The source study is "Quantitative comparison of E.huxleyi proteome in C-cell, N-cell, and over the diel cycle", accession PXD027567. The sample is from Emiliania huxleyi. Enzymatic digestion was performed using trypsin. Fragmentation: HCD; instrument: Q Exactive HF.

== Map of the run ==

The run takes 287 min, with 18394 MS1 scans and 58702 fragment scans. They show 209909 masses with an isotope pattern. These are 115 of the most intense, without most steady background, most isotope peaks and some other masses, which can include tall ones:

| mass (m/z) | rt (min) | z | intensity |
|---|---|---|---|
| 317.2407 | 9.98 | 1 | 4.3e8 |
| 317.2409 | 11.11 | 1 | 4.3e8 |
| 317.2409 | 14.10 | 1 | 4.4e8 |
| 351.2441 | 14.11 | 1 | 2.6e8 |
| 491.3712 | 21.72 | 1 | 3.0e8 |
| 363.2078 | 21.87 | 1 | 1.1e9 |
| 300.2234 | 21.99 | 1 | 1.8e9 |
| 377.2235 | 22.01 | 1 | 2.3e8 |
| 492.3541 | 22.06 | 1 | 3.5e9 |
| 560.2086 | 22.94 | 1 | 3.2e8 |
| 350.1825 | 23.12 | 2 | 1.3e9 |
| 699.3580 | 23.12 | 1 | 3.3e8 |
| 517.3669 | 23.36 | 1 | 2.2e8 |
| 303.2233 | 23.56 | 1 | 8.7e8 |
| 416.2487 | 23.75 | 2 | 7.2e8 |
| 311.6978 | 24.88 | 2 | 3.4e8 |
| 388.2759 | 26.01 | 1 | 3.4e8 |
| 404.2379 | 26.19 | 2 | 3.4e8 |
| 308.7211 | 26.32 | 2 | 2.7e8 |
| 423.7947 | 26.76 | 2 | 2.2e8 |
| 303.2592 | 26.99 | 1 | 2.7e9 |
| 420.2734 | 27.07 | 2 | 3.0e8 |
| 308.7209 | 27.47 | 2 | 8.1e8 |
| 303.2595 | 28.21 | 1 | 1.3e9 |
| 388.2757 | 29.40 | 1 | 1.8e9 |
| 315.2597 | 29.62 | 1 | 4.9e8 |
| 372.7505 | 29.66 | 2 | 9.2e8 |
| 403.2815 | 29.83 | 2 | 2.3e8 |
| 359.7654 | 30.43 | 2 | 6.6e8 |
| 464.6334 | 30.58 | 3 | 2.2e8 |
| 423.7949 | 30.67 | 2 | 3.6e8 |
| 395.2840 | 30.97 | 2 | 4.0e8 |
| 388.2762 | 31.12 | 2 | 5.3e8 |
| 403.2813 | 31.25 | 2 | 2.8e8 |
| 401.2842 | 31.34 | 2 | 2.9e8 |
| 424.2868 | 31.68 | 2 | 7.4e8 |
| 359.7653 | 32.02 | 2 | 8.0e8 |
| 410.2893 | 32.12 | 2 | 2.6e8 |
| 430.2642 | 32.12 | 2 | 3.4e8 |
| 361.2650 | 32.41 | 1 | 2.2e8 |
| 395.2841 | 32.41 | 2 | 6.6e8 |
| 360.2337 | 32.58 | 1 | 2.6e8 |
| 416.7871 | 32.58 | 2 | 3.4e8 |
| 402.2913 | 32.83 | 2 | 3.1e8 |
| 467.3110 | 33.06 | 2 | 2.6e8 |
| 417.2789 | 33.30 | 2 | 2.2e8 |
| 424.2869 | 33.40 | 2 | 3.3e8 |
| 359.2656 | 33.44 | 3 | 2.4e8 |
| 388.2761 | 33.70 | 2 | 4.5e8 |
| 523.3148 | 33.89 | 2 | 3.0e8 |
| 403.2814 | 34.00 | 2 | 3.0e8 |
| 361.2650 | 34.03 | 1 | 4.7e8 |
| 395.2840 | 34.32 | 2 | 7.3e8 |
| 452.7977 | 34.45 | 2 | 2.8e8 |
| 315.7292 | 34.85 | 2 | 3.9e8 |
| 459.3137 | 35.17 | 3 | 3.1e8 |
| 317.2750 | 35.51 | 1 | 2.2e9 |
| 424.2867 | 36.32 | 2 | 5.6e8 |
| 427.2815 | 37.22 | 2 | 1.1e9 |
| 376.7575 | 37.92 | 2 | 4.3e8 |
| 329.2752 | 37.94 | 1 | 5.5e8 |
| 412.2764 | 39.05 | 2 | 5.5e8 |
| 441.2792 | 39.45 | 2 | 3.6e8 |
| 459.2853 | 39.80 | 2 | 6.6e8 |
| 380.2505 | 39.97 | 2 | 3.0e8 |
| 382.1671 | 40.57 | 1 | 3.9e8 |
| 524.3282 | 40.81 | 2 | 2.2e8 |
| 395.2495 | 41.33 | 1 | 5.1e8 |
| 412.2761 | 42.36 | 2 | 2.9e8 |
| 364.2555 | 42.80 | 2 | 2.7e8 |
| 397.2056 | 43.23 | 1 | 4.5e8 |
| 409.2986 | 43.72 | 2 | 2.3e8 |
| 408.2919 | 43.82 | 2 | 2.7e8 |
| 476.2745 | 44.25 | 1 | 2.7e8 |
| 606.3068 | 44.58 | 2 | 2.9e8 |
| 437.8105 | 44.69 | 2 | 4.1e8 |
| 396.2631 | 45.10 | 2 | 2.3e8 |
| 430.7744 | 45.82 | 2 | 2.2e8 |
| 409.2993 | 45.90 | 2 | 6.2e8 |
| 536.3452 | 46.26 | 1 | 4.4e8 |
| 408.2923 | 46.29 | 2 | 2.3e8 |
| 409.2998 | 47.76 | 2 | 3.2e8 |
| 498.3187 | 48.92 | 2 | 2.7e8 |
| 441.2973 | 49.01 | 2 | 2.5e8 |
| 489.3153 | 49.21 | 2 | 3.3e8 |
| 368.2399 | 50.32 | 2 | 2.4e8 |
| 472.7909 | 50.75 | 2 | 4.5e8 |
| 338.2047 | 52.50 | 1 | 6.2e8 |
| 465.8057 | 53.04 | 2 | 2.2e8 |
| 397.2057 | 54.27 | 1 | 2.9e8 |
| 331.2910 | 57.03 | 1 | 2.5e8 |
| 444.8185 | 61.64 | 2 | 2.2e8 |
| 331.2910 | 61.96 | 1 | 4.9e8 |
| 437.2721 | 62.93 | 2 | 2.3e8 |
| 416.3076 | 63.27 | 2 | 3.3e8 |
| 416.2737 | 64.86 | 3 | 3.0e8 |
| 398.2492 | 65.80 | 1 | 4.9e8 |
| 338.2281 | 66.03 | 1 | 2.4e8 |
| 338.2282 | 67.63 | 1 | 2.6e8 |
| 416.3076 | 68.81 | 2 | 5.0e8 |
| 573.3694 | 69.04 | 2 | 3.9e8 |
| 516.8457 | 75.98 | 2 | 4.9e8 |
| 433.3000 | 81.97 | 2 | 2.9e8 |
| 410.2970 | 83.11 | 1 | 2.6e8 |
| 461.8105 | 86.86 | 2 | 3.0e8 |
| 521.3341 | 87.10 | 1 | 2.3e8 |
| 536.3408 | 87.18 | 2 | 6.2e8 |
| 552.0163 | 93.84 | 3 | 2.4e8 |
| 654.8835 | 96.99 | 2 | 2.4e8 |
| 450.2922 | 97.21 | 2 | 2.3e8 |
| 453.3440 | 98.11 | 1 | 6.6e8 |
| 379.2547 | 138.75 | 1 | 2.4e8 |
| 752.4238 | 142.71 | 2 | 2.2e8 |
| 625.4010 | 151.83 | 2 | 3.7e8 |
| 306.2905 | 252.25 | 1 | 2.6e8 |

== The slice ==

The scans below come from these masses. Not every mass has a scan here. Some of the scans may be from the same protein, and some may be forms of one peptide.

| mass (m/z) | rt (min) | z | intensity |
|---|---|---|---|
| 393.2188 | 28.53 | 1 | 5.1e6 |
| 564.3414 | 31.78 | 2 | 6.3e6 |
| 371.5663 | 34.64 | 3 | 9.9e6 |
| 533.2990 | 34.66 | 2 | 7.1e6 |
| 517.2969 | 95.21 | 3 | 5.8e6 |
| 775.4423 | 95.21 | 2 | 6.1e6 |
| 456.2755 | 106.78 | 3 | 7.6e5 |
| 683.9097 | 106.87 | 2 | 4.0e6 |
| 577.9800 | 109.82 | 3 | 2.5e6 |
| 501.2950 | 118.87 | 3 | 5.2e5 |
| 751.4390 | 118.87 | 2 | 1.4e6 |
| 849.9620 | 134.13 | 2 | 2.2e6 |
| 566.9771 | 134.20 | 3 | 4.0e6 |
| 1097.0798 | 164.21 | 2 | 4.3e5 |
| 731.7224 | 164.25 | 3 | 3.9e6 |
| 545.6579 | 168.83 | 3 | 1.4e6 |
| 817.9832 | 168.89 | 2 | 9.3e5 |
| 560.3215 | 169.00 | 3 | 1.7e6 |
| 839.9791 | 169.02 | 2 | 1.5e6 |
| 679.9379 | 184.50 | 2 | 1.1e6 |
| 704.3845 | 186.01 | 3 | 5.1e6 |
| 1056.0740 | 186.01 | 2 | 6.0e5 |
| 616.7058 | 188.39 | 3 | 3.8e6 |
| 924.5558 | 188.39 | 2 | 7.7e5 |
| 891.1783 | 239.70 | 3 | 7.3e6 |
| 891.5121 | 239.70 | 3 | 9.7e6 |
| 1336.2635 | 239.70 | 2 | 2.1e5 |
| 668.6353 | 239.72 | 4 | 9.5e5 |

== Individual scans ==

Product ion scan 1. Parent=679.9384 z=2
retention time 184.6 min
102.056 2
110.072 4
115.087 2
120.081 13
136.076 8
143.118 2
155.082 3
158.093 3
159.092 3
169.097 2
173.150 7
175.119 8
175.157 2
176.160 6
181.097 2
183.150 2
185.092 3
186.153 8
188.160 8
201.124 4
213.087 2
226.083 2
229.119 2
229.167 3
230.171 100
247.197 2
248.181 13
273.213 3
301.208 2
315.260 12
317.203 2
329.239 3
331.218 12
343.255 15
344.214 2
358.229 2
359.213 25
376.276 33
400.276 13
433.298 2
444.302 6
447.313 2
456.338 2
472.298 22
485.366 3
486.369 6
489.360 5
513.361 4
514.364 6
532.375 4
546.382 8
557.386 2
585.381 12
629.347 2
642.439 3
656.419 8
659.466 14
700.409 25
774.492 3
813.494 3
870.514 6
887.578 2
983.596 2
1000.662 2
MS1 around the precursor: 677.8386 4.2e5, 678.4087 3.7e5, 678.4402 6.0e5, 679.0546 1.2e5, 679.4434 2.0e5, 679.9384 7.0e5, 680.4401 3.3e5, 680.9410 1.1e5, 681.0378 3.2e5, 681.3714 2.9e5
Match: [TMT6plex]-ELLDLGIK[TMT6plex] (99%)
Source protein: Diaminopimelate decarboxylase (EHUX00137_LOCUS9586, A0A7S3RWT4)
Labelled peaks: 102.056 Imm-E | 230.171 cleaved tag | 331.218 a1 | 359.213 b1 | 376.276 y1 | 444.302 a2 | 472.298 b2 | 489.360 y2 | 546.382 y3 | 557.386 a3 | 585.381 b3 | 642.439 y4-17 | 659.466 y4 | 700.409 b4 | 774.492 y5 | 813.494 b5 | 870.514 b6 | 887.578 y6 | 983.596 b7 | 1000.662 y7

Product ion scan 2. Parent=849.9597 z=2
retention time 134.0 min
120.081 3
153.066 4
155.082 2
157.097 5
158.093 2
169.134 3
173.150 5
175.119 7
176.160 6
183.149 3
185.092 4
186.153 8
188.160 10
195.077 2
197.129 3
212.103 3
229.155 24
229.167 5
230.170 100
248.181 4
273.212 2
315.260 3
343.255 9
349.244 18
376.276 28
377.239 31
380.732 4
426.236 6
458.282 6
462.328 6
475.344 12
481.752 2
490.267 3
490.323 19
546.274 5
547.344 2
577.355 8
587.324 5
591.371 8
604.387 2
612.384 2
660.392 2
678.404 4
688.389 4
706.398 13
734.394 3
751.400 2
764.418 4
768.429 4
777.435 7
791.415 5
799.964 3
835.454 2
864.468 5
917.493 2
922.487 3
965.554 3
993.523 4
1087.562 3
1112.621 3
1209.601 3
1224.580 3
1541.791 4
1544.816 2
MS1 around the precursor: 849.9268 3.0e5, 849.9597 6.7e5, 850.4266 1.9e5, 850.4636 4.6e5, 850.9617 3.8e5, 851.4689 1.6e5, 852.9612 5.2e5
Match: [TMT6plex]-FLSEASAC[Carbamidomethyl]EVK[TMT6plex] (99%)
Source protein: Diaminopimelate decarboxylase (EHUX00137_LOCUS9586, A0A7S3RWT4)
Labelled peaks: 120.081 Imm-F | 230.170 cleaved tag | 349.244 a1 | 376.276 y1 | 377.239 b1 | 462.328 a2 | 475.344 y2 | 490.323 b2 | 577.355 b3 | 604.387 y3 | 678.404 a4 | 688.389 b4-18 | 706.398 b4 | 764.418 y4 | 777.435 b5 | 835.454 y5 | 864.468 b6 | 917.493 b7-18 | 922.487 y6 | 993.523 y7 | 1209.601 y9 | 1224.580 b9

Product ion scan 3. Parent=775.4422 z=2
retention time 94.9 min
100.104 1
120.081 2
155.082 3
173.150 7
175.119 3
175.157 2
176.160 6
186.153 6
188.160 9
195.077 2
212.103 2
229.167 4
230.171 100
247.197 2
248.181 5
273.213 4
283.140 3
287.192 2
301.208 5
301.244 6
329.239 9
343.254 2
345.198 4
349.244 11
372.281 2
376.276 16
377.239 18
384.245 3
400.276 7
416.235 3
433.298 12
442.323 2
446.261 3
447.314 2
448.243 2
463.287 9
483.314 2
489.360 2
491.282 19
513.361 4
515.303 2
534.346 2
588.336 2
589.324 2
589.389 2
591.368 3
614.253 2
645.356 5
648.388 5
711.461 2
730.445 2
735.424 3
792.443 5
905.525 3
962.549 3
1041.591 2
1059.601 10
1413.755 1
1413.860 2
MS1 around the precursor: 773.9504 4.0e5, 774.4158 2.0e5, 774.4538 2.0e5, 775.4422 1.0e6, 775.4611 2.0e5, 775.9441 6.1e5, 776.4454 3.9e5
Match: [TMT6plex]-FNPGLGSGGTGK[TMT6plex] (99%)
Source protein: Diaminopimelate decarboxylase (EHUX00137_LOCUS9586, A0A7S3RWT4)
Labelled peaks: 120.081 Imm-F | 230.171 cleaved tag | 349.244 a1 | 376.276 y1 | 377.239 b1 | 433.298 y2 | 463.287 a2 | 491.282 b2 | 534.346 y3 | 588.336 b3 | 591.368 y4 | 645.356 b4 | 648.388 y5 | 735.424 y6 | 792.443 y7 | 905.525 y8 | 962.549 y9 | 1041.591 y10-18 | 1059.601 y10

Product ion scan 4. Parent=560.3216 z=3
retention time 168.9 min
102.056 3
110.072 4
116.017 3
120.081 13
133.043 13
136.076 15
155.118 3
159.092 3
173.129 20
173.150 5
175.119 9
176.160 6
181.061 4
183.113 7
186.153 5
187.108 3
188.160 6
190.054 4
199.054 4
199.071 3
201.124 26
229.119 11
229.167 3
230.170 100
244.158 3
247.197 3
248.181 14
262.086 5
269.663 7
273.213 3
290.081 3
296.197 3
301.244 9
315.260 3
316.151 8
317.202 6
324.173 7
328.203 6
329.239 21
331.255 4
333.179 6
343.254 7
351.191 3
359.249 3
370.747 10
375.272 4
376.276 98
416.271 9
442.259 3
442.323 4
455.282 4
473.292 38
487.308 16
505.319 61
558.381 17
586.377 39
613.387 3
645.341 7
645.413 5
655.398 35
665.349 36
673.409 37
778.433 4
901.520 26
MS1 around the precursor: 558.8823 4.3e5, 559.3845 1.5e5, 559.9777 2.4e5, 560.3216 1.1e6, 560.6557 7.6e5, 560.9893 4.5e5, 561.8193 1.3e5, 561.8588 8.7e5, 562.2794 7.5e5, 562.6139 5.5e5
Match: [TMT6plex]-VSGLSLDLC[Carbamidomethyl]EK[TMT6plex] (99%)
Source protein: a variant or close relative of Diaminopimelate decarboxylase (EHUX00137_LOCUS9586, A0A7S3RWT4)
Labelled peaks: 102.056 Imm-E | 133.043 Imm-C(cam) | 173.129 LS-28 internal | 183.113 LS-18 internal | 201.124 LS internal | 229.119 LD internal | 230.170 cleaved tag | 244.158 y2-18^2+ | 262.086 C[Carbamidomethyl]E-28 internal | 290.081 C[Carbamidomethyl]E internal | 301.244 a1 | 316.151 SLD internal | 324.173 y3-18^2+ | 329.239 b1 | 333.179 y3^2+ | 359.249 y1-17 | 376.276 y1 | 416.271 b2 | 455.282 b3-18 | 473.292 b3 | 487.308 y2-18 | 505.319 y2 | 558.381 a4 | 586.377 b4 | 645.413 a5 | 655.398 b5-18 | 665.349 y3 | 673.409 b5 | 778.433 y4 | 901.520 b7

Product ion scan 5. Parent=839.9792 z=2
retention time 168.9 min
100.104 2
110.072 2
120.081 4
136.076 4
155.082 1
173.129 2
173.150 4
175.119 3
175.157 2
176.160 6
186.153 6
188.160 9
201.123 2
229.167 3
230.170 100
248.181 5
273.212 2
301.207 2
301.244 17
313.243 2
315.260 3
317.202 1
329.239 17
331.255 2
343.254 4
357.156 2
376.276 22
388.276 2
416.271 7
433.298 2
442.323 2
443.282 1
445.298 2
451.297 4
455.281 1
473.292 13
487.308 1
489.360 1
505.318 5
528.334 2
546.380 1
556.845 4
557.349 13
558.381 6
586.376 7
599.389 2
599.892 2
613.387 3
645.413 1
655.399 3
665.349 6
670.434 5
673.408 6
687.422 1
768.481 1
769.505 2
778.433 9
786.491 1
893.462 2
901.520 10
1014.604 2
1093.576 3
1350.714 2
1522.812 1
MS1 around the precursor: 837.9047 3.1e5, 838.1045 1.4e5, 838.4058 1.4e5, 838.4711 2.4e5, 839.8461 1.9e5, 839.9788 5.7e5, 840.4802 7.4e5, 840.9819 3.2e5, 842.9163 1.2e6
Same neutral mass as scan 4, in a different charge state and at about the same time. The peaks in common include that scan's b3, b4, b5, b7, y1, y2, y3 and y4.
Match: [TMT6plex]-VSGLSLDLC[Carbamidomethyl]EK[TMT6plex] (99%)
Source protein: a variant or close relative of Diaminopimelate decarboxylase (EHUX00137_LOCUS9586, A0A7S3RWT4)
Labelled peaks: 230.170 cleaved tag | 301.244 a1 | 329.239 b1 | 376.276 y1 | 388.276 a2 | 416.271 b2 | 445.298 a3 | 455.281 b3-18 | 473.292 b3 | 487.308 y2-18 | 505.318 y2 | 558.381 a4 | 586.376 b4 | 645.413 a5 | 655.399 b5-18 | 665.349 y3 | 673.408 b5 | 768.481 b6-18 | 778.433 y4 | 786.491 b6 | 893.462 y5 | 901.520 b7 | 1014.604 b8 | 1093.576 y7 | 1350.714 y10

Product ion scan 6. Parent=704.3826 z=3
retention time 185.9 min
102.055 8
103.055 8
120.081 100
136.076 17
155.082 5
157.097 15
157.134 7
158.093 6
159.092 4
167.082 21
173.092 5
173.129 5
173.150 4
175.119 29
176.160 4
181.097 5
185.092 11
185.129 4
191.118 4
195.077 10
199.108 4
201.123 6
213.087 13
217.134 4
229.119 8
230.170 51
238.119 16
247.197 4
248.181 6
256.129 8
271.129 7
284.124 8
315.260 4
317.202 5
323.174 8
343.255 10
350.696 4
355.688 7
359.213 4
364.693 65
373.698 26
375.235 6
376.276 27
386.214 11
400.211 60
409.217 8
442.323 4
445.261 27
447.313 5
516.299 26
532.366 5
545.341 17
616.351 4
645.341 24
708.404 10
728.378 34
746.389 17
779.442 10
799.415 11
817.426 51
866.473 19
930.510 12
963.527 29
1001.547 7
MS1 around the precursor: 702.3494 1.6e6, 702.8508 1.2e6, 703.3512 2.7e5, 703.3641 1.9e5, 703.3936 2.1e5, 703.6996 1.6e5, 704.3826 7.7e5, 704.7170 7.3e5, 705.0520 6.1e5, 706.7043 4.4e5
Match: [TMT6plex]-SQAETALAFPSAYGLTVR (99%)
Source protein: Diaminopimelate decarboxylase (EHUX00137_LOCUS9586, A0A7S3RWT4)
Labelled peaks: 102.055 Imm-E | 120.081 Imm-F | 136.076 Imm-Y | 155.082 TA-18 internal | 157.097 PS-28 internal | 157.134 AL-28 internal | 158.093 y1-17 | 167.082 PS-18 internal | 173.092 TA internal | 173.129 TV-28 internal | 175.119 y1 | 185.092 PS internal | 185.129 AL internal | 201.123 TV internal | 230.170 cleaved tag | 238.119 PSA-18 internal | 256.129 PSA internal | 317.202 b1 | 375.235 y3 | 445.261 b2 | 516.299 b3 | 545.341 y5 | 645.341 b4 | 708.404 y6 | 728.378 b5-18 | 746.389 b5 | 779.442 y7 | 799.415 b6-18 | 817.426 b6 | 866.473 y8 | 930.510 b7 | 963.527 y9 | 1001.547 b8

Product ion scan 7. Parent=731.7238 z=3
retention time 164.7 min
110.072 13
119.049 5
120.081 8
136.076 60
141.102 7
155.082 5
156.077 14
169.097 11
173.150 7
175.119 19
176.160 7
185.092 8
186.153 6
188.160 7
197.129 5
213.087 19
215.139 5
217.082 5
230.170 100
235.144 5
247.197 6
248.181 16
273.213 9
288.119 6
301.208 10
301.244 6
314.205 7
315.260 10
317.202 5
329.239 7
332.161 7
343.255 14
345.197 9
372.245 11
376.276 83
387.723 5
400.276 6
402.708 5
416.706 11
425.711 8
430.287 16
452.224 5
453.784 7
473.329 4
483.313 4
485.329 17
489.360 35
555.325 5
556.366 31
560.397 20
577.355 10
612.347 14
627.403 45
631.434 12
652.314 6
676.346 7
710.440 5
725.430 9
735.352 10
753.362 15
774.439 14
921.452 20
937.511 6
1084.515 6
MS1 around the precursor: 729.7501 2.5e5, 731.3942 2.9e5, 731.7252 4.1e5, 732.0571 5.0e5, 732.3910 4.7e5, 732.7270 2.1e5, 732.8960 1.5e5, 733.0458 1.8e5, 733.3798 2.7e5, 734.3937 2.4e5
Match: [TMT6plex]-DSYGTPAYVYSEAALK[TMT6plex] (99%)
Source protein: Diaminopimelate decarboxylase (EHUX00137_LOCUS9586, A0A7S3RWT4)
Labelled peaks: 136.076 Imm-Y | 230.170 cleaved tag | 288.119 SEA internal | 317.202 a1 | 332.161 PAY internal | 345.197 b1 | 376.276 y1 | 489.360 y2 | 555.325 y8^2+ | 560.397 y3 | 631.434 y4 | 652.314 b4 | 735.352 b5-18 | 753.362 b5 | 921.452 b7 | 1084.515 b8

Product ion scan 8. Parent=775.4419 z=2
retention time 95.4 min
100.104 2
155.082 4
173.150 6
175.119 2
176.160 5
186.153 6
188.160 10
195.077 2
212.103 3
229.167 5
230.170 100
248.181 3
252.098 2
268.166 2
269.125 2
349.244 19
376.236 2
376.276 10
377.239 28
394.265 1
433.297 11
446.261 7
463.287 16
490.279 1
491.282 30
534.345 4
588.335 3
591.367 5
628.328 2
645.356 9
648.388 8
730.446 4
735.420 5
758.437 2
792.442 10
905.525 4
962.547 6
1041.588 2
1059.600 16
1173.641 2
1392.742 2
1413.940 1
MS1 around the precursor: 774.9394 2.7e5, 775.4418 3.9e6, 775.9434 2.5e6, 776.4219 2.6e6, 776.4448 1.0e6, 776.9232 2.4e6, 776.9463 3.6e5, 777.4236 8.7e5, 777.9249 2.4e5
The same precursor as scan 3. The peaks in common include that scan's y3, y4, y5, y6, y7, y8, y9 and y10.
Match: [TMT6plex]-FNPGLGSGGTGK[TMT6plex] (99%)
Source protein: Diaminopimelate decarboxylase (EHUX00137_LOCUS9586, A0A7S3RWT4)
Labelled peaks: 155.082 PG internal | 212.103 NP internal | 230.170 cleaved tag | 268.166 PGL internal | 269.125 NPG internal | 349.244 a1 | 376.276 y1 | 377.239 b1 | 433.297 y2 | 463.287 a2 | 491.282 b2 | 534.345 y3 | 588.335 b3 | 591.367 y4 | 628.328 b4-17 | 645.356 b4 | 648.388 y5 | 730.446 a5 | 735.420 y6 | 758.437 b5 | 792.442 y7 | 905.525 y8 | 962.547 y9 | 1041.588 y10-18 | 1059.600 y10 | 1173.641 y11

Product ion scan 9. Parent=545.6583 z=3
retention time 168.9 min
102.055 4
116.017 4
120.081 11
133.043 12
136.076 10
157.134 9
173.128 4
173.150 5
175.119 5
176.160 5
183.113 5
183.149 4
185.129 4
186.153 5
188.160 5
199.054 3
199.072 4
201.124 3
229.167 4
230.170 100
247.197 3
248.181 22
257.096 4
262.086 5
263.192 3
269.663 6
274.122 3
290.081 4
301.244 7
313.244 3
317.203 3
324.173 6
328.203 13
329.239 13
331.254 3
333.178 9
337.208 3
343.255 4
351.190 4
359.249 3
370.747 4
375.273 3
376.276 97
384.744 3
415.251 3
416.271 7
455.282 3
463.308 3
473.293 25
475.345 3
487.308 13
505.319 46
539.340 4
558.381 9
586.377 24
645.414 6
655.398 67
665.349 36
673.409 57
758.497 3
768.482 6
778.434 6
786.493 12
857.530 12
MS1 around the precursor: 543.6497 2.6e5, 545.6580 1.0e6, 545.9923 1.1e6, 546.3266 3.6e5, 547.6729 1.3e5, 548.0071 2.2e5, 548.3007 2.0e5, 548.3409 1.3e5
Match: [TMT6plex]-VSGLSLALC[Carbamidomethyl]EK[TMT6plex] (99%)
Source protein: Diaminopimelate decarboxylase (EHUX00137_LOCUS9586, A0A7S3RWT4)
Labelled peaks: 102.055 Imm-E | 133.043 Imm-C(cam) | 157.134 LA-28 internal | 173.128 LS-28 internal | 183.113 LS-18 internal | 185.129 LA internal | 201.124 LS internal | 230.170 cleaved tag | 262.086 C[Carbamidomethyl]E-28 internal | 274.122 LC[Carbamidomethyl] internal | 290.081 C[Carbamidomethyl]E internal | 301.244 a1 | 324.173 y3-18^2+ | 329.239 b1 | 333.178 y3^2+ | 359.249 y1-17 | 376.276 y1 | 416.271 b2 | 455.282 b3-18 | 473.293 b3 | 487.308 y2-18 | 505.319 y2 | 558.381 a4 | 586.377 b4 | 645.414 a5 | 655.398 b5-18 | 665.349 y3 | 673.409 b5 | 758.497 a6 | 768.482 b6-18 | 778.434 y4 | 786.493 b6 | 857.530 b7

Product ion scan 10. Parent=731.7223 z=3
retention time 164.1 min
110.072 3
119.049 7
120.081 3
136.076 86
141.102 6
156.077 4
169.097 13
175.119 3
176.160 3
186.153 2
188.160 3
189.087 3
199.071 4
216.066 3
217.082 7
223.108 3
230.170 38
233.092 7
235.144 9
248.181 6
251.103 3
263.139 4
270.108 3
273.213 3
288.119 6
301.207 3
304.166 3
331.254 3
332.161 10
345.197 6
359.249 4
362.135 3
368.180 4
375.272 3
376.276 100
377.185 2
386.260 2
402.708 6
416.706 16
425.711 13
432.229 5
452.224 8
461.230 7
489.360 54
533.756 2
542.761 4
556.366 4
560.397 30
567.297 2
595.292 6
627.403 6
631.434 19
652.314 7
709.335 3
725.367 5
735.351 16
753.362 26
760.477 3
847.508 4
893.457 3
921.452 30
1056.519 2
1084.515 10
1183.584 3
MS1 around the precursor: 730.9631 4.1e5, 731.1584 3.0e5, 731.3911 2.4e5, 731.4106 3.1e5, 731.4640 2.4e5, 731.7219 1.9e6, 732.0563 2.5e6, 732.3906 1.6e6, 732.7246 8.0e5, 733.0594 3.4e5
Same precursor as scan 7. The peaks in common include that scan's b4, b5, b7, b8, y1, y2, y3 and y4.
Match: [TMT6plex]-DSYGTPAYVYSEAALK[TMT6plex] (99%)
Source protein: Diaminopimelate decarboxylase (EHUX00137_LOCUS9586, A0A7S3RWT4)
Labelled peaks: 136.076 Imm-Y | 141.102 PA-28 internal | 169.097 PA internal | 189.087 SE-28 internal | 199.071 SE-18 internal | 217.082 SE internal | 223.108 SY-28 internal | 230.170 cleaved tag | 233.092 SY-18 internal | 235.144 YV-28 internal | 251.103 SY internal | 263.139 YV internal | 270.108 SEA-18 internal | 288.119 SEA internal | 332.161 PAY internal | 345.197 b1 | 359.249 y1-17 | 376.276 y1 | 432.229 b2 | 489.360 y2 | 560.397 y3 | 567.297 a3 | 595.292 b3 | 631.434 y4 | 652.314 b4 | 725.367 a5 | 735.351 b5-18 | 753.362 b5 | 760.477 y5 | 847.508 y6 | 893.457 a7 | 921.452 b7 | 1056.519 a8 | 1084.515 b8 | 1183.584 b9

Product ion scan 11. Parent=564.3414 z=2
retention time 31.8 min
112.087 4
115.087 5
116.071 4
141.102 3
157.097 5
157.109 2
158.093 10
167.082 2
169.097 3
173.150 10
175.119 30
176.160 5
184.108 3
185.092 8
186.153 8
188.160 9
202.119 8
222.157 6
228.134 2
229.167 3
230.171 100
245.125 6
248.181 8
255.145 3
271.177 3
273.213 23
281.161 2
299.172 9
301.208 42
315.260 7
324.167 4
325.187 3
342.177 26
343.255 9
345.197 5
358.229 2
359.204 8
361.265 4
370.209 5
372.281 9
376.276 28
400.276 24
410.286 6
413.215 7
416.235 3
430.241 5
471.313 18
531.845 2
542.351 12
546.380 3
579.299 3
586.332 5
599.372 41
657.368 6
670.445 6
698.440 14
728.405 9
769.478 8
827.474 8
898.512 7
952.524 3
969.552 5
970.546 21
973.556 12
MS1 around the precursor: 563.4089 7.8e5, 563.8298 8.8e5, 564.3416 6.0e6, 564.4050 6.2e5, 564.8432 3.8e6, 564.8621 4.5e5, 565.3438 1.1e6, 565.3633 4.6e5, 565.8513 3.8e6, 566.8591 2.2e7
Match: [TMT6plex]-AVAAGVAPSR (99%)
Source protein: Diaminopimelate decarboxylase (EHUX00137_LOCUS9586, A0A7S3RWT4)
Labelled peaks: 112.087 Imm-R-17 | 141.102 AP-28 internal | 157.097 GV internal | 157.109 y1-18 | 158.093 y1-17 | 167.082 PS-18 internal | 169.097 AP internal | 175.119 y1 | 185.092 PS internal | 228.134 AGV internal | 230.171 cleaved tag | 245.125 y2-17 | 273.213 a1 | 299.172 VAAG internal | 301.208 b1 | 325.187 GVAP internal | 342.177 y3-17 | 359.204 y3 | 372.281 a2 | 400.276 b2 | 413.215 y4-17 | 430.241 y4 | 471.313 b3 | 542.351 b4 | 586.332 y6 | 599.372 b5 | 657.368 y7 | 670.445 a6 | 698.440 b6 | 728.405 y8 | 769.478 b7 | 827.474 y9

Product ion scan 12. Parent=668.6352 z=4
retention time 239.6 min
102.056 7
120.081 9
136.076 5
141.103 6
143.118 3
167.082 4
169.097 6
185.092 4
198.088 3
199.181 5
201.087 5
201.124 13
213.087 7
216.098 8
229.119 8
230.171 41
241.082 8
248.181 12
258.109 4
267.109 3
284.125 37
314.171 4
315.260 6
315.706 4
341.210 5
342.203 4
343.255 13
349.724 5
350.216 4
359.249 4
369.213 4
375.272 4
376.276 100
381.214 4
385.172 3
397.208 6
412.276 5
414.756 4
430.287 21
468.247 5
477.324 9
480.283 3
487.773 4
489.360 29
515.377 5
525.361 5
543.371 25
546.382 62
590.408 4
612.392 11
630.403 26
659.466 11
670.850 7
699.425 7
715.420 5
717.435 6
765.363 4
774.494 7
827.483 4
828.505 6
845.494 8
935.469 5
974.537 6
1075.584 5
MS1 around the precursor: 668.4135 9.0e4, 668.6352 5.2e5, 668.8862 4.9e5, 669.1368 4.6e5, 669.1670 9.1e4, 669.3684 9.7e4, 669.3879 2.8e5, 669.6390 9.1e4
Compared with scan 1, the neutral mass is about 1312.65 Da heavier. Shared peaks include scan 1's y1, y2, y3, y4 and y5.
Match: [TMT6plex]-ISLSSQETPADLAELLDLGIK[TMT6plex] (99%)
Source protein: Diaminopimelate decarboxylase (EHUX00137_LOCUS9586, A0A7S3RWT4)
Labelled peaks: 102.056 Imm-E | 141.103 PA-28 internal | 169.097 PA internal | 198.088 SQ-18 internal | 201.087 AE internal | 201.124 SL internal | 216.098 SQ internal | 229.119 DL internal | 230.171 cleaved tag | 258.109 QE internal | 284.125 PAD internal | 314.171 LAE internal | 315.260 a1 | 342.203 LLD internal | 343.255 b1 | 359.249 y1-17 | 376.276 y1 | 385.172 TPAD internal | 397.208 PADL internal | 412.276 b2-18 | 430.287 b2 | 468.247 PADLA internal | 489.360 y2 | 515.377 a3 | 525.361 b3-18 | 543.371 b3 | 546.382 y3 | 612.392 b4-18 | 630.403 b4 | 659.466 y4 | 699.425 b5-18 | 717.435 b5 | 774.494 y5 | 827.483 b6-18 | 845.494 b6 | 974.537 b7 | 1075.584 b8

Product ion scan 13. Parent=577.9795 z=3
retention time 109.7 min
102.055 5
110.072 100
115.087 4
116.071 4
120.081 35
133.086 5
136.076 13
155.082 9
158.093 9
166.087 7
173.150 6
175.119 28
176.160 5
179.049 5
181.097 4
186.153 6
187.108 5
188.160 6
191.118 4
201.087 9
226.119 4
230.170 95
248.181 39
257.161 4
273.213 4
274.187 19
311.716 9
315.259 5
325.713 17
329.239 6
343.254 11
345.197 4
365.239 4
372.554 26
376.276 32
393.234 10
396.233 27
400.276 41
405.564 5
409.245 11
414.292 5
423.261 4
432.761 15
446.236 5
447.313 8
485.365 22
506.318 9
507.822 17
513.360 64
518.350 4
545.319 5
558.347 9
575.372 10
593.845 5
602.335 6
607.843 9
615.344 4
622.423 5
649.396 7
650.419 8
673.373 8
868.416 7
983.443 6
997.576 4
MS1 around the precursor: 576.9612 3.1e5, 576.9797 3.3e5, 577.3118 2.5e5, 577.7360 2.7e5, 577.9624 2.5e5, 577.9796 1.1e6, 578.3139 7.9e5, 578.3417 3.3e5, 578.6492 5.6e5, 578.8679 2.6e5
Match: [TMT6plex]-LGLHVDASSGYEVR (99%)
Source protein: Diaminopimelate decarboxylase (EHUX00137_LOCUS9586, A0A7S3RWT4)
Labelled peaks: 102.055 Imm-E | 110.072 Imm-H | 136.076 Imm-Y | 158.093 y1-17 | 175.119 y1 | 230.170 cleaved tag | 257.161 y2-17 | 274.187 y2 | 315.259 a1 | 325.713 b4^2+ | 343.254 b1 | 400.276 b2 | 432.761 b6^2+ | 485.365 a3 | 513.360 b3 | 622.423 a4 | 650.419 b4 | 868.416 y8 | 983.443 y9

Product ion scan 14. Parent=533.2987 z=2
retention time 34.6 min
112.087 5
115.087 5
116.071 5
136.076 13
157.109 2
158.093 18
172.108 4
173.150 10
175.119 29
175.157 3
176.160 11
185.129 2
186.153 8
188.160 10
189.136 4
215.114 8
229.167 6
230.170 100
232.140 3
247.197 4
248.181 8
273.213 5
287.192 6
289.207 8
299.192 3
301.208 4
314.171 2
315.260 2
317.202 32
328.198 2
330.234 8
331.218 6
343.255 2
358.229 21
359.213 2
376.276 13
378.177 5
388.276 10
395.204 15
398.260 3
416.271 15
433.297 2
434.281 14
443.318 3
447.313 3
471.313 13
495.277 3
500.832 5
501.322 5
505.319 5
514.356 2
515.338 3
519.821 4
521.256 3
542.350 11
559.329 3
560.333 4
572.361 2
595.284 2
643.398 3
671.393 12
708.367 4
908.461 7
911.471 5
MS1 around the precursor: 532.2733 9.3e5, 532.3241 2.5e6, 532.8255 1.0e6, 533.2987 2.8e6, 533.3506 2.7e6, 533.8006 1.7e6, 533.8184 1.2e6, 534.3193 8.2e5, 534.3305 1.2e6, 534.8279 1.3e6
Match: [TMT6plex]-QLAEYGR (99%)
Source protein: Diaminopimelate decarboxylase (EHUX00137_LOCUS9586, A0A7S3RWT4)
Labelled peaks: 112.087 Imm-R-17 | 136.076 Imm-Y | 157.109 y1-18 | 158.093 y1-17 | 175.119 y1 | 215.114 y2-17 | 230.170 cleaved tag | 232.140 y2 | 314.171 LAE internal | 330.234 a1 | 358.229 b1 | 378.177 y3-17 | 395.204 y3 | 443.318 a2 | 471.313 b2 | 514.356 a3 | 542.350 b3 | 595.284 y5 | 643.398 a4 | 671.393 b4 | 708.367 y6

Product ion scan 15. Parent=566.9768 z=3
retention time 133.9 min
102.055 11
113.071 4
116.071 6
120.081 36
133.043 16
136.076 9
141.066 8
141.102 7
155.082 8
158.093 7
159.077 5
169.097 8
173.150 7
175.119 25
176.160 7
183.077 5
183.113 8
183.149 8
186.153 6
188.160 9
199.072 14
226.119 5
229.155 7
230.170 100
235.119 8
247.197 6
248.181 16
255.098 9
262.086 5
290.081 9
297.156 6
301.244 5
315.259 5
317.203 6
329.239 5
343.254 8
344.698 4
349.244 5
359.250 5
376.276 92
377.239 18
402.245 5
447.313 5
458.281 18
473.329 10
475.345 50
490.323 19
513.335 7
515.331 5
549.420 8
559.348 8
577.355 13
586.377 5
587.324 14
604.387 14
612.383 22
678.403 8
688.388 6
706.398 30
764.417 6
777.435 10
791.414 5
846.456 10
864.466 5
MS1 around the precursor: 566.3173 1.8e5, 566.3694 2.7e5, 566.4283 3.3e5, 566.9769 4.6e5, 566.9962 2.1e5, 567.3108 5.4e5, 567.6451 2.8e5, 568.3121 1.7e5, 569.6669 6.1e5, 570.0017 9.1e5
The same neutral mass as scan 2, at another charge and at about the same time. The peaks in common include scan 2's b3, b4, b5, b6, y1, y2, y3 and y4.
Match: [TMT6plex]-FLSEASAC[Carbamidomethyl]EVK[TMT6plex] (99%)
Source protein: Diaminopimelate decarboxylase (EHUX00137_LOCUS9586, A0A7S3RWT4)
Labelled peaks: 102.055 Imm-E | 120.081 Imm-F | 133.043 Imm-C(cam) | 141.066 AS-18 internal | 159.077 AS internal | 230.170 cleaved tag | 262.086 C[Carbamidomethyl]E-28 internal | 290.081 C[Carbamidomethyl]E internal | 349.244 a1 | 359.250 y1-17 | 376.276 y1 | 377.239 b1 | 475.345 y2 | 490.323 b2 | 559.348 b3-18 | 577.355 b3 | 586.377 y3-18 | 604.387 y3 | 678.403 a4 | 688.388 b4-18 | 706.398 b4 | 764.417 y4 | 777.435 b5 | 846.456 b6-18 | 864.466 b6

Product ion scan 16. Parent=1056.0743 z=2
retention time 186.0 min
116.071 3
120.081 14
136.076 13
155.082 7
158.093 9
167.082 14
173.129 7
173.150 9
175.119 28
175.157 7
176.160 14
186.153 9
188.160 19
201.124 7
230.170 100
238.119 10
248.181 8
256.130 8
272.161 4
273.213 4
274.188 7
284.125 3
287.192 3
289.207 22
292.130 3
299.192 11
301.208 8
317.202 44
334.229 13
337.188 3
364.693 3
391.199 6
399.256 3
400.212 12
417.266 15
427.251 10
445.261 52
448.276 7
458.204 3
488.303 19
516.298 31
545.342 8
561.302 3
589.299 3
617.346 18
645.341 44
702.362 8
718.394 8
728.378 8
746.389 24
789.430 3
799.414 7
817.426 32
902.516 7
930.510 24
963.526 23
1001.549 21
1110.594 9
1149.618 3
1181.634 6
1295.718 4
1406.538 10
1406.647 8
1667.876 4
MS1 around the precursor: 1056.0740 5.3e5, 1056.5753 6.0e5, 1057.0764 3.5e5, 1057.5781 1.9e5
The same neutral mass as scan 6, at another charge and at about the same time. Recurring here: scan 6's b4, b5, b6, b7, b8, y1, y5 and y9.
Match: [TMT6plex]-SQAETALAFPSAYGLTVR (99%)
Source protein: Diaminopimelate decarboxylase (EHUX00137_LOCUS9586, A0A7S3RWT4)
Labelled peaks: 120.081 Imm-F | 136.076 Imm-Y | 158.093 y1-17 | 173.129 TV-28 internal | 175.119 y1 | 201.124 TV internal | 230.170 cleaved tag | 238.119 PSA-18 internal | 256.130 PSA internal | 272.161 GLT internal | 274.188 y2 | 289.207 a1 | 292.130 AYG internal | 317.202 b1 | 417.266 a2 | 427.251 b2-18 | 445.261 b2 | 488.303 a3 | 516.298 b3 | 545.342 y5 | 589.299 PSAYGL internal | 617.346 a4 | 645.341 b4 | 718.394 a5 | 728.378 b5-18 | 746.389 b5 | 789.430 a6 | 799.414 b6-18 | 817.426 b6 | 902.516 a7 | 930.510 b7 | 963.526 y9 | 1001.549 b8 | 1110.594 y10 | 1181.634 y11

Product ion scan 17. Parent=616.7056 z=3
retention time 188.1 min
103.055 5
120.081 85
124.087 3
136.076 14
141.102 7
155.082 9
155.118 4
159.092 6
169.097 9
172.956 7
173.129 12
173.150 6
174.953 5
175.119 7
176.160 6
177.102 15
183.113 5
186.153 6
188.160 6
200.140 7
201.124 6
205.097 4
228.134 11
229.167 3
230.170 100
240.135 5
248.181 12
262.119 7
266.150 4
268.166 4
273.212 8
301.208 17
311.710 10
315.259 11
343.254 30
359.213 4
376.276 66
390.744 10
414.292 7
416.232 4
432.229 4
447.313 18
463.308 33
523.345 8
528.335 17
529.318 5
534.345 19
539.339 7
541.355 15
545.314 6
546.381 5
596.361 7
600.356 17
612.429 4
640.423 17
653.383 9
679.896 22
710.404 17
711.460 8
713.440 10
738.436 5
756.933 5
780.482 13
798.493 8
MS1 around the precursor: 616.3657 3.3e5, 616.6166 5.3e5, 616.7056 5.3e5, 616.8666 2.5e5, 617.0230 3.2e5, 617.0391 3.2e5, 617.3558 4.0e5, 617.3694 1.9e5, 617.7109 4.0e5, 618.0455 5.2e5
Match: [TMT6plex]-IPTVASLNLGGGYK[TMT6plex] (99%)
Source protein: a variant or close relative of Diaminopimelate decarboxylase (EHUX00137_LOCUS9586, A0A7S3RWT4)
Labelled peaks: 136.076 Imm-Y | 228.134 LGG internal | 230.170 cleaved tag | 315.259 a1 | 343.254 b1 | 376.276 y1 | 523.345 b3-18 | 539.339 y2 | 541.355 b3 | 596.361 y3 | 612.429 a4 | 640.423 b4 | 653.383 y4 | 710.404 y5 | 711.460 b5 | 780.482 b6-18 | 798.493 b6

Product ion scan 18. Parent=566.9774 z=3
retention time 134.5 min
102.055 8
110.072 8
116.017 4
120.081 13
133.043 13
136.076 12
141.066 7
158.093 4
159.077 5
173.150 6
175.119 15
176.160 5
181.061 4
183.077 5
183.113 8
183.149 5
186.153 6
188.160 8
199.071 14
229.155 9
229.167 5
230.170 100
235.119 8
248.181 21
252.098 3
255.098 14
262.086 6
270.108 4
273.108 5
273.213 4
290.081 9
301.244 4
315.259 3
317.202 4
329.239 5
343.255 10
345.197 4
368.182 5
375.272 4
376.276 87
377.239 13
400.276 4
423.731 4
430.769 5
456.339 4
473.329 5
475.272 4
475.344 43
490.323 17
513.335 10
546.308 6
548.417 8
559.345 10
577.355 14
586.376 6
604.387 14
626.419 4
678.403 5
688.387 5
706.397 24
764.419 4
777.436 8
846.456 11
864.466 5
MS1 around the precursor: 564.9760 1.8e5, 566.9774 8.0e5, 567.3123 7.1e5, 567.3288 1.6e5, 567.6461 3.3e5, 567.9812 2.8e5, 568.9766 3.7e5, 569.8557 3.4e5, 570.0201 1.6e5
Same precursor as scan 15. Shared peaks include that scan's b3, b4, b5, b6, y1, y2, y3 and y4.
Match: [TMT6plex]-FLSEASAC[Carbamidomethyl]EVK[TMT6plex] (99%)
Source protein: Diaminopimelate decarboxylase (EHUX00137_LOCUS9586, A0A7S3RWT4)
Labelled peaks: 102.055 Imm-E | 120.081 Imm-F | 133.043 Imm-C(cam) | 230.170 cleaved tag | 376.276 y1 | 377.239 b1 | 475.344 y2 | 490.323 b2 | 559.345 b3-18 | 577.355 b3 | 586.376 y3-18 | 604.387 y3 | 678.403 a4 | 688.387 b4-18 | 706.397 b4 | 764.419 y4 | 777.436 b5 | 846.456 b6-18 | 864.466 b6

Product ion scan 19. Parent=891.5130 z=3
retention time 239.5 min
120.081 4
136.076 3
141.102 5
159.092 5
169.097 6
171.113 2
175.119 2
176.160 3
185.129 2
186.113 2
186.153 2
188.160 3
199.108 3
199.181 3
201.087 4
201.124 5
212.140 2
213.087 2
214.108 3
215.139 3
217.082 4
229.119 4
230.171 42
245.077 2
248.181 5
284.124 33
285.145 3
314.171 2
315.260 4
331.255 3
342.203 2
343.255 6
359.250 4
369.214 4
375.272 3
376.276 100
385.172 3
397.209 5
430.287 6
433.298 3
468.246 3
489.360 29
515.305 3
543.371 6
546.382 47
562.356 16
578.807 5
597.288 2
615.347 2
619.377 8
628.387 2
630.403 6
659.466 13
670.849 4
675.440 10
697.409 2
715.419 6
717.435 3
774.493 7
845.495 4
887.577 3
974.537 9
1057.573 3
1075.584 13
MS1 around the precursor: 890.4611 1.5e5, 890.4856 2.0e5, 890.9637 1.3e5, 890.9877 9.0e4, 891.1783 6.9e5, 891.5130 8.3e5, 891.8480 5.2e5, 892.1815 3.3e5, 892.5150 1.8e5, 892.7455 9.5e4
Match: [TMT6plex]-ISLSSQETPADLAELLDLGIK[TMT6plex] selected as M+1 (99%)
Source protein: Diaminopimelate decarboxylase (EHUX00137_LOCUS9586, A0A7S3RWT4)
Labelled peaks: 141.102 PA-28 internal | 169.097 PA internal | 171.113 LG internal | 185.129 LA internal | 199.108 TP internal | 201.087 AE internal | 201.124 SL internal | 229.119 DL internal | 230.171 cleaved tag | 284.124 PAD internal | 314.171 LAE internal | 315.260 a1 | 342.203 LLD internal | 343.255 b1 | 359.250 y1-17 | 376.276 y1 | 385.172 TPAD internal | 397.209 PADL internal | 430.287 b2 | 468.246 PADLA internal | 489.360 y2 | 543.371 b3 | 546.382 y3 | 597.288 PADLAE internal | 630.403 b4 | 659.466 y4 | 717.435 b5 | 774.493 y5 | 845.495 b6 | 887.577 y6 | 974.537 b7 | 1057.573 b8-18 | 1075.584 b8

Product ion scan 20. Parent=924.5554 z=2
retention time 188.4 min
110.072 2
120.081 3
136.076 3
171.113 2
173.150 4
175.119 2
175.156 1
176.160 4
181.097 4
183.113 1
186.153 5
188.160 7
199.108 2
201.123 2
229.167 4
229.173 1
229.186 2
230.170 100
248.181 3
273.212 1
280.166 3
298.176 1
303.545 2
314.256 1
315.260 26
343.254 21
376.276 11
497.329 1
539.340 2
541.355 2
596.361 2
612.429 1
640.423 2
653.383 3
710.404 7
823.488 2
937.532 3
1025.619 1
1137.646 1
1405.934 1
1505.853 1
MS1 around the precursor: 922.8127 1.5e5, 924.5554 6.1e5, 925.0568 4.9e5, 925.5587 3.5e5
Same neutral mass as scan 17, at another charge and at about the same time. Recurring here: that scan's b1, b3, b4, y1, y2, y3, y4 and y5.
Match: [TMT6plex]-IPTVASLNLGGGYK[TMT6plex] (99%)
Source protein: a variant or close relative of Diaminopimelate decarboxylase (EHUX00137_LOCUS9586, A0A7S3RWT4)
Labelled peaks: 136.076 Imm-Y | 230.170 cleaved tag | 280.166 PTV-18 internal | 298.176 PTV internal | 315.260 a1 | 343.254 b1 | 376.276 y1 | 539.340 y2 | 541.355 b3 | 596.361 y3 | 612.429 a4 | 640.423 b4 | 653.383 y4 | 710.404 y5 | 823.488 y6 | 937.532 y7 | 1025.619 b8 | 1137.646 y9 | 1505.853 y13

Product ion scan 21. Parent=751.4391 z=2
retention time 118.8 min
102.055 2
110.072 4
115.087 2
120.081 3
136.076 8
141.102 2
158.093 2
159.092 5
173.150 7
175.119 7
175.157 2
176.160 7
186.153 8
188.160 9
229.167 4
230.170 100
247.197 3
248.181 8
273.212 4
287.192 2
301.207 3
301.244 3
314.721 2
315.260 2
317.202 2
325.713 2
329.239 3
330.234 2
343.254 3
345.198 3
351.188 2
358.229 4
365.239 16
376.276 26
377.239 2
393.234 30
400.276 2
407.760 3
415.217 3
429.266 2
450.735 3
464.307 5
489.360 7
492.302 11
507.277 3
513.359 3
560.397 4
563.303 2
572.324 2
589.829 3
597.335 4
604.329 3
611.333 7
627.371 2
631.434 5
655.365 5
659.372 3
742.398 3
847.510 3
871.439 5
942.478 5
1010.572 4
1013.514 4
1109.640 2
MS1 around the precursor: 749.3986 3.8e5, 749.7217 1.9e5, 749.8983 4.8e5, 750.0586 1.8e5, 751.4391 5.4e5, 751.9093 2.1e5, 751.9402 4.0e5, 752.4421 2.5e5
Relative to scan 10, this peptide measures about 691.28 Da lighter. Recurring here: that scan's y1, y2, y3, y4 and y6. Shifted by that mass: scan 10's b8 to 393.234 (b1 here), b9 to 492.302 (b2 here).
Match: [TMT6plex]-YVYSEAALK[TMT6plex] (99%)
Source protein: Diaminopimelate decarboxylase (EHUX00137_LOCUS9586, A0A7S3RWT4)
Labelled peaks: 102.055 Imm-E | 136.076 Imm-Y | 230.170 cleaved tag | 365.239 a1 | 376.276 y1 | 393.234 b1 | 464.307 a2 | 489.360 y2 | 492.302 b2 | 560.397 y3 | 627.371 a3 | 631.434 y4 | 655.365 b3 | 742.398 b4 | 847.510 y6 | 871.439 b5 | 942.478 b6 | 1010.572 y7 | 1013.514 b7 | 1109.640 y8

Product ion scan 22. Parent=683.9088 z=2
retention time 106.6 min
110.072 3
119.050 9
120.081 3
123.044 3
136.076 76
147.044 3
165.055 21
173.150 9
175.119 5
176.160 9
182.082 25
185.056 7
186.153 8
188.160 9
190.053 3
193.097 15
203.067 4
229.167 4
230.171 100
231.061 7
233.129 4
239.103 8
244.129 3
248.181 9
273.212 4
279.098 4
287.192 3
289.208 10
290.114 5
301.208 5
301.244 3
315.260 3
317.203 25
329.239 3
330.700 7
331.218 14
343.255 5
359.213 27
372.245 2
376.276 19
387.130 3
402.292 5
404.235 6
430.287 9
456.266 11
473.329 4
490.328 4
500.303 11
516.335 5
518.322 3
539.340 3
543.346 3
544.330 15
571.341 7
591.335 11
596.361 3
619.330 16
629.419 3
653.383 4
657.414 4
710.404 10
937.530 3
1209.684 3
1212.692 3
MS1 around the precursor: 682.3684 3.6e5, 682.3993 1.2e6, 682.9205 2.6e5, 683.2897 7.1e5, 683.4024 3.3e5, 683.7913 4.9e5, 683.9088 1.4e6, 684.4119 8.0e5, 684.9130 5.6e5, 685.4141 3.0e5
Against scan 17, the neutral mass is about 481.29 Da lighter. Recurring here: scan 17's y1, y2, y3, y4 and y5. Moved by the same mass: scan 17's b6 to 317.203 (b1 here).
Match: [TMT6plex]-SLNLGGGYK[TMT6plex] (99%)
Source protein: a variant or close relative of Diaminopimelate decarboxylase (EHUX00137_LOCUS9586, A0A7S3RWT4)
Labelled peaks: 136.076 Imm-Y | 230.171 cleaved tag | 289.208 a1 | 317.203 b1 | 376.276 y1 | 402.292 a2 | 430.287 b2 | 516.335 a3 | 539.340 y2 | 544.330 b3 | 596.361 y3 | 629.419 a4 | 653.383 y4 | 657.414 b4 | 710.404 y5 | 937.530 y7

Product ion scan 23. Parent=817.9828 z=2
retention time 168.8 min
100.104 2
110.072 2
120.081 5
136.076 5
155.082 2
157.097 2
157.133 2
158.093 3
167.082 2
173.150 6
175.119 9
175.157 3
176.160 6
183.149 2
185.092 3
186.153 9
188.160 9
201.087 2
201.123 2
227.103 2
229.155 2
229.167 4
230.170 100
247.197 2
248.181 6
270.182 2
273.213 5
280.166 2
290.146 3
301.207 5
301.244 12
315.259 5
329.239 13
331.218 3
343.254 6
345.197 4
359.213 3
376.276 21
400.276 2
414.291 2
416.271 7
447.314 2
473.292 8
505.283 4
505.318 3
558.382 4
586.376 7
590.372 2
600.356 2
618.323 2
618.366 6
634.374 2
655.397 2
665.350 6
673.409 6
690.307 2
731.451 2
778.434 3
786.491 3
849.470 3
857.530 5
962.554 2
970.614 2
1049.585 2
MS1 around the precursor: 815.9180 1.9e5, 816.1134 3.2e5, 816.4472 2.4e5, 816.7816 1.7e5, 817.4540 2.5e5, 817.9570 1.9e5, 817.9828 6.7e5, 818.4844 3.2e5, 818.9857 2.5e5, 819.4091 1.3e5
The same neutral mass as scan 9, at another charge and at about the same time. The peaks in common include that scan's b4, b5, b6, b7, y1, y2, y3 and y4.
Match: [TMT6plex]-VSGLSLALC[Carbamidomethyl]EK[TMT6plex] (99%)
Source protein: Diaminopimelate decarboxylase (EHUX00137_LOCUS9586, A0A7S3RWT4)
Labelled peaks: 230.170 cleaved tag | 301.244 a1 | 329.239 b1 | 376.276 y1 | 416.271 b2 | 473.292 b3 | 505.318 y2 | 558.382 a4 | 586.376 b4 | 655.397 b5-18 | 665.350 y3 | 673.409 b5 | 778.434 y4 | 786.491 b6 | 849.470 y5 | 857.530 b7 | 962.554 y6 | 970.614 b8 | 1049.585 y7

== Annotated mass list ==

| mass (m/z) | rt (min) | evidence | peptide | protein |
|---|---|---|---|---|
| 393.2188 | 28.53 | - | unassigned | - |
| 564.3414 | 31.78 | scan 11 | [TMT6plex]-AVAAGVAPSR | Diaminopimelate decarboxylase (A0A7S3RWT4) |
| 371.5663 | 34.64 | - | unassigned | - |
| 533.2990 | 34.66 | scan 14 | [TMT6plex]-QLAEYGR | Diaminopimelate decarboxylase (A0A7S3RWT4) |
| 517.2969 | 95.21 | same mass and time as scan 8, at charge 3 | [TMT6plex]-FNPGLGSGGTGK[TMT6plex] | Diaminopimelate decarboxylase (A0A7S3RWT4) |
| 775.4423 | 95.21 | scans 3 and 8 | [TMT6plex]-FNPGLGSGGTGK[TMT6plex] | Diaminopimelate decarboxylase (A0A7S3RWT4) |
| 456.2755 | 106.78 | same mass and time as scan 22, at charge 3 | [TMT6plex]-SLNLGGGYK[TMT6plex] | a variant or close relative of Diaminopimelate decarboxylase (A0A7S3RWT4) |
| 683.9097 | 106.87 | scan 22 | [TMT6plex]-SLNLGGGYK[TMT6plex] | a variant or close relative of Diaminopimelate decarboxylase (A0A7S3RWT4) |
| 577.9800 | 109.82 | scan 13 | [TMT6plex]-LGLHVDASSGYEVR | Diaminopimelate decarboxylase (A0A7S3RWT4) |
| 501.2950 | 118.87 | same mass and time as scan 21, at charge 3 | [TMT6plex]-YVYSEAALK[TMT6plex] | Diaminopimelate decarboxylase (A0A7S3RWT4) |
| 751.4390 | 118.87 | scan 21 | [TMT6plex]-YVYSEAALK[TMT6plex] | Diaminopimelate decarboxylase (A0A7S3RWT4) |
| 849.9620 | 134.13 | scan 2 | [TMT6plex]-FLSEASAC[Carbamidomethyl]EVK[TMT6plex] | Diaminopimelate decarboxylase (A0A7S3RWT4) |
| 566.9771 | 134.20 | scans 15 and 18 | [TMT6plex]-FLSEASAC[Carbamidomethyl]EVK[TMT6plex] | Diaminopimelate decarboxylase (A0A7S3RWT4) |
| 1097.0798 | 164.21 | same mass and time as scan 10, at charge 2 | [TMT6plex]-DSYGTPAYVYSEAALK[TMT6plex] | Diaminopimelate decarboxylase (A0A7S3RWT4) |
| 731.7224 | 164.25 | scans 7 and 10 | [TMT6plex]-DSYGTPAYVYSEAALK[TMT6plex] | Diaminopimelate decarboxylase (A0A7S3RWT4) |
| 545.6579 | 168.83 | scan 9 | [TMT6plex]-VSGLSLALC[Carbamidomethyl]EK[TMT6plex] | Diaminopimelate decarboxylase (A0A7S3RWT4) |
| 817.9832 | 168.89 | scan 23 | [TMT6plex]-VSGLSLALC[Carbamidomethyl]EK[TMT6plex] | Diaminopimelate decarboxylase (A0A7S3RWT4) |
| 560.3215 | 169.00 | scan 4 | [TMT6plex]-VSGLSLDLC[Carbamidomethyl]EK[TMT6plex] | a variant or close relative of Diaminopimelate decarboxylase (A0A7S3RWT4) |
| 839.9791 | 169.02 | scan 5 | [TMT6plex]-VSGLSLDLC[Carbamidomethyl]EK[TMT6plex] | a variant or close relative of Diaminopimelate decarboxylase (A0A7S3RWT4) |
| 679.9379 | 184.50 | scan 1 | [TMT6plex]-ELLDLGIK[TMT6plex] | Diaminopimelate decarboxylase (A0A7S3RWT4) |
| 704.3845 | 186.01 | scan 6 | [TMT6plex]-SQAETALAFPSAYGLTVR | Diaminopimelate decarboxylase (A0A7S3RWT4) |
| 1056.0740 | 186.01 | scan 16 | [TMT6plex]-SQAETALAFPSAYGLTVR | Diaminopimelate decarboxylase (A0A7S3RWT4) |
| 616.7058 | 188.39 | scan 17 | [TMT6plex]-IPTVASLNLGGGYK[TMT6plex] | a variant or close relative of Diaminopimelate decarboxylase (A0A7S3RWT4) |
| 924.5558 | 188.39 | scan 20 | [TMT6plex]-IPTVASLNLGGGYK[TMT6plex] | a variant or close relative of Diaminopimelate decarboxylase (A0A7S3RWT4) |
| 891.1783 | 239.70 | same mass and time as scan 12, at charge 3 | [TMT6plex]-ISLSSQETPADLAELLDLGIK[TMT6plex] | Diaminopimelate decarboxylase (A0A7S3RWT4) |
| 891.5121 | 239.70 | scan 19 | [TMT6plex]-ISLSSQETPADLAELLDLGIK[TMT6plex] selected as M+1 | Diaminopimelate decarboxylase (A0A7S3RWT4) |
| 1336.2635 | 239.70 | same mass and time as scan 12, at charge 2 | [TMT6plex]-ISLSSQETPADLAELLDLGIK[TMT6plex] | Diaminopimelate decarboxylase (A0A7S3RWT4) |
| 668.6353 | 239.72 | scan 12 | [TMT6plex]-ISLSSQETPADLAELLDLGIK[TMT6plex] | Diaminopimelate decarboxylase (A0A7S3RWT4) |

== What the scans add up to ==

- Scans 1, 2, 3, 4, 5, 6, 7, 8, 9, 10, 11, 12, 13, 14, 15, 16, 17, 18, 19, 20, 21, 22 and 23: 14 peptides of Diaminopimelate decarboxylase (EHUX00137_LOCUS9586, A0A7S3RWT4) or of its close relatives.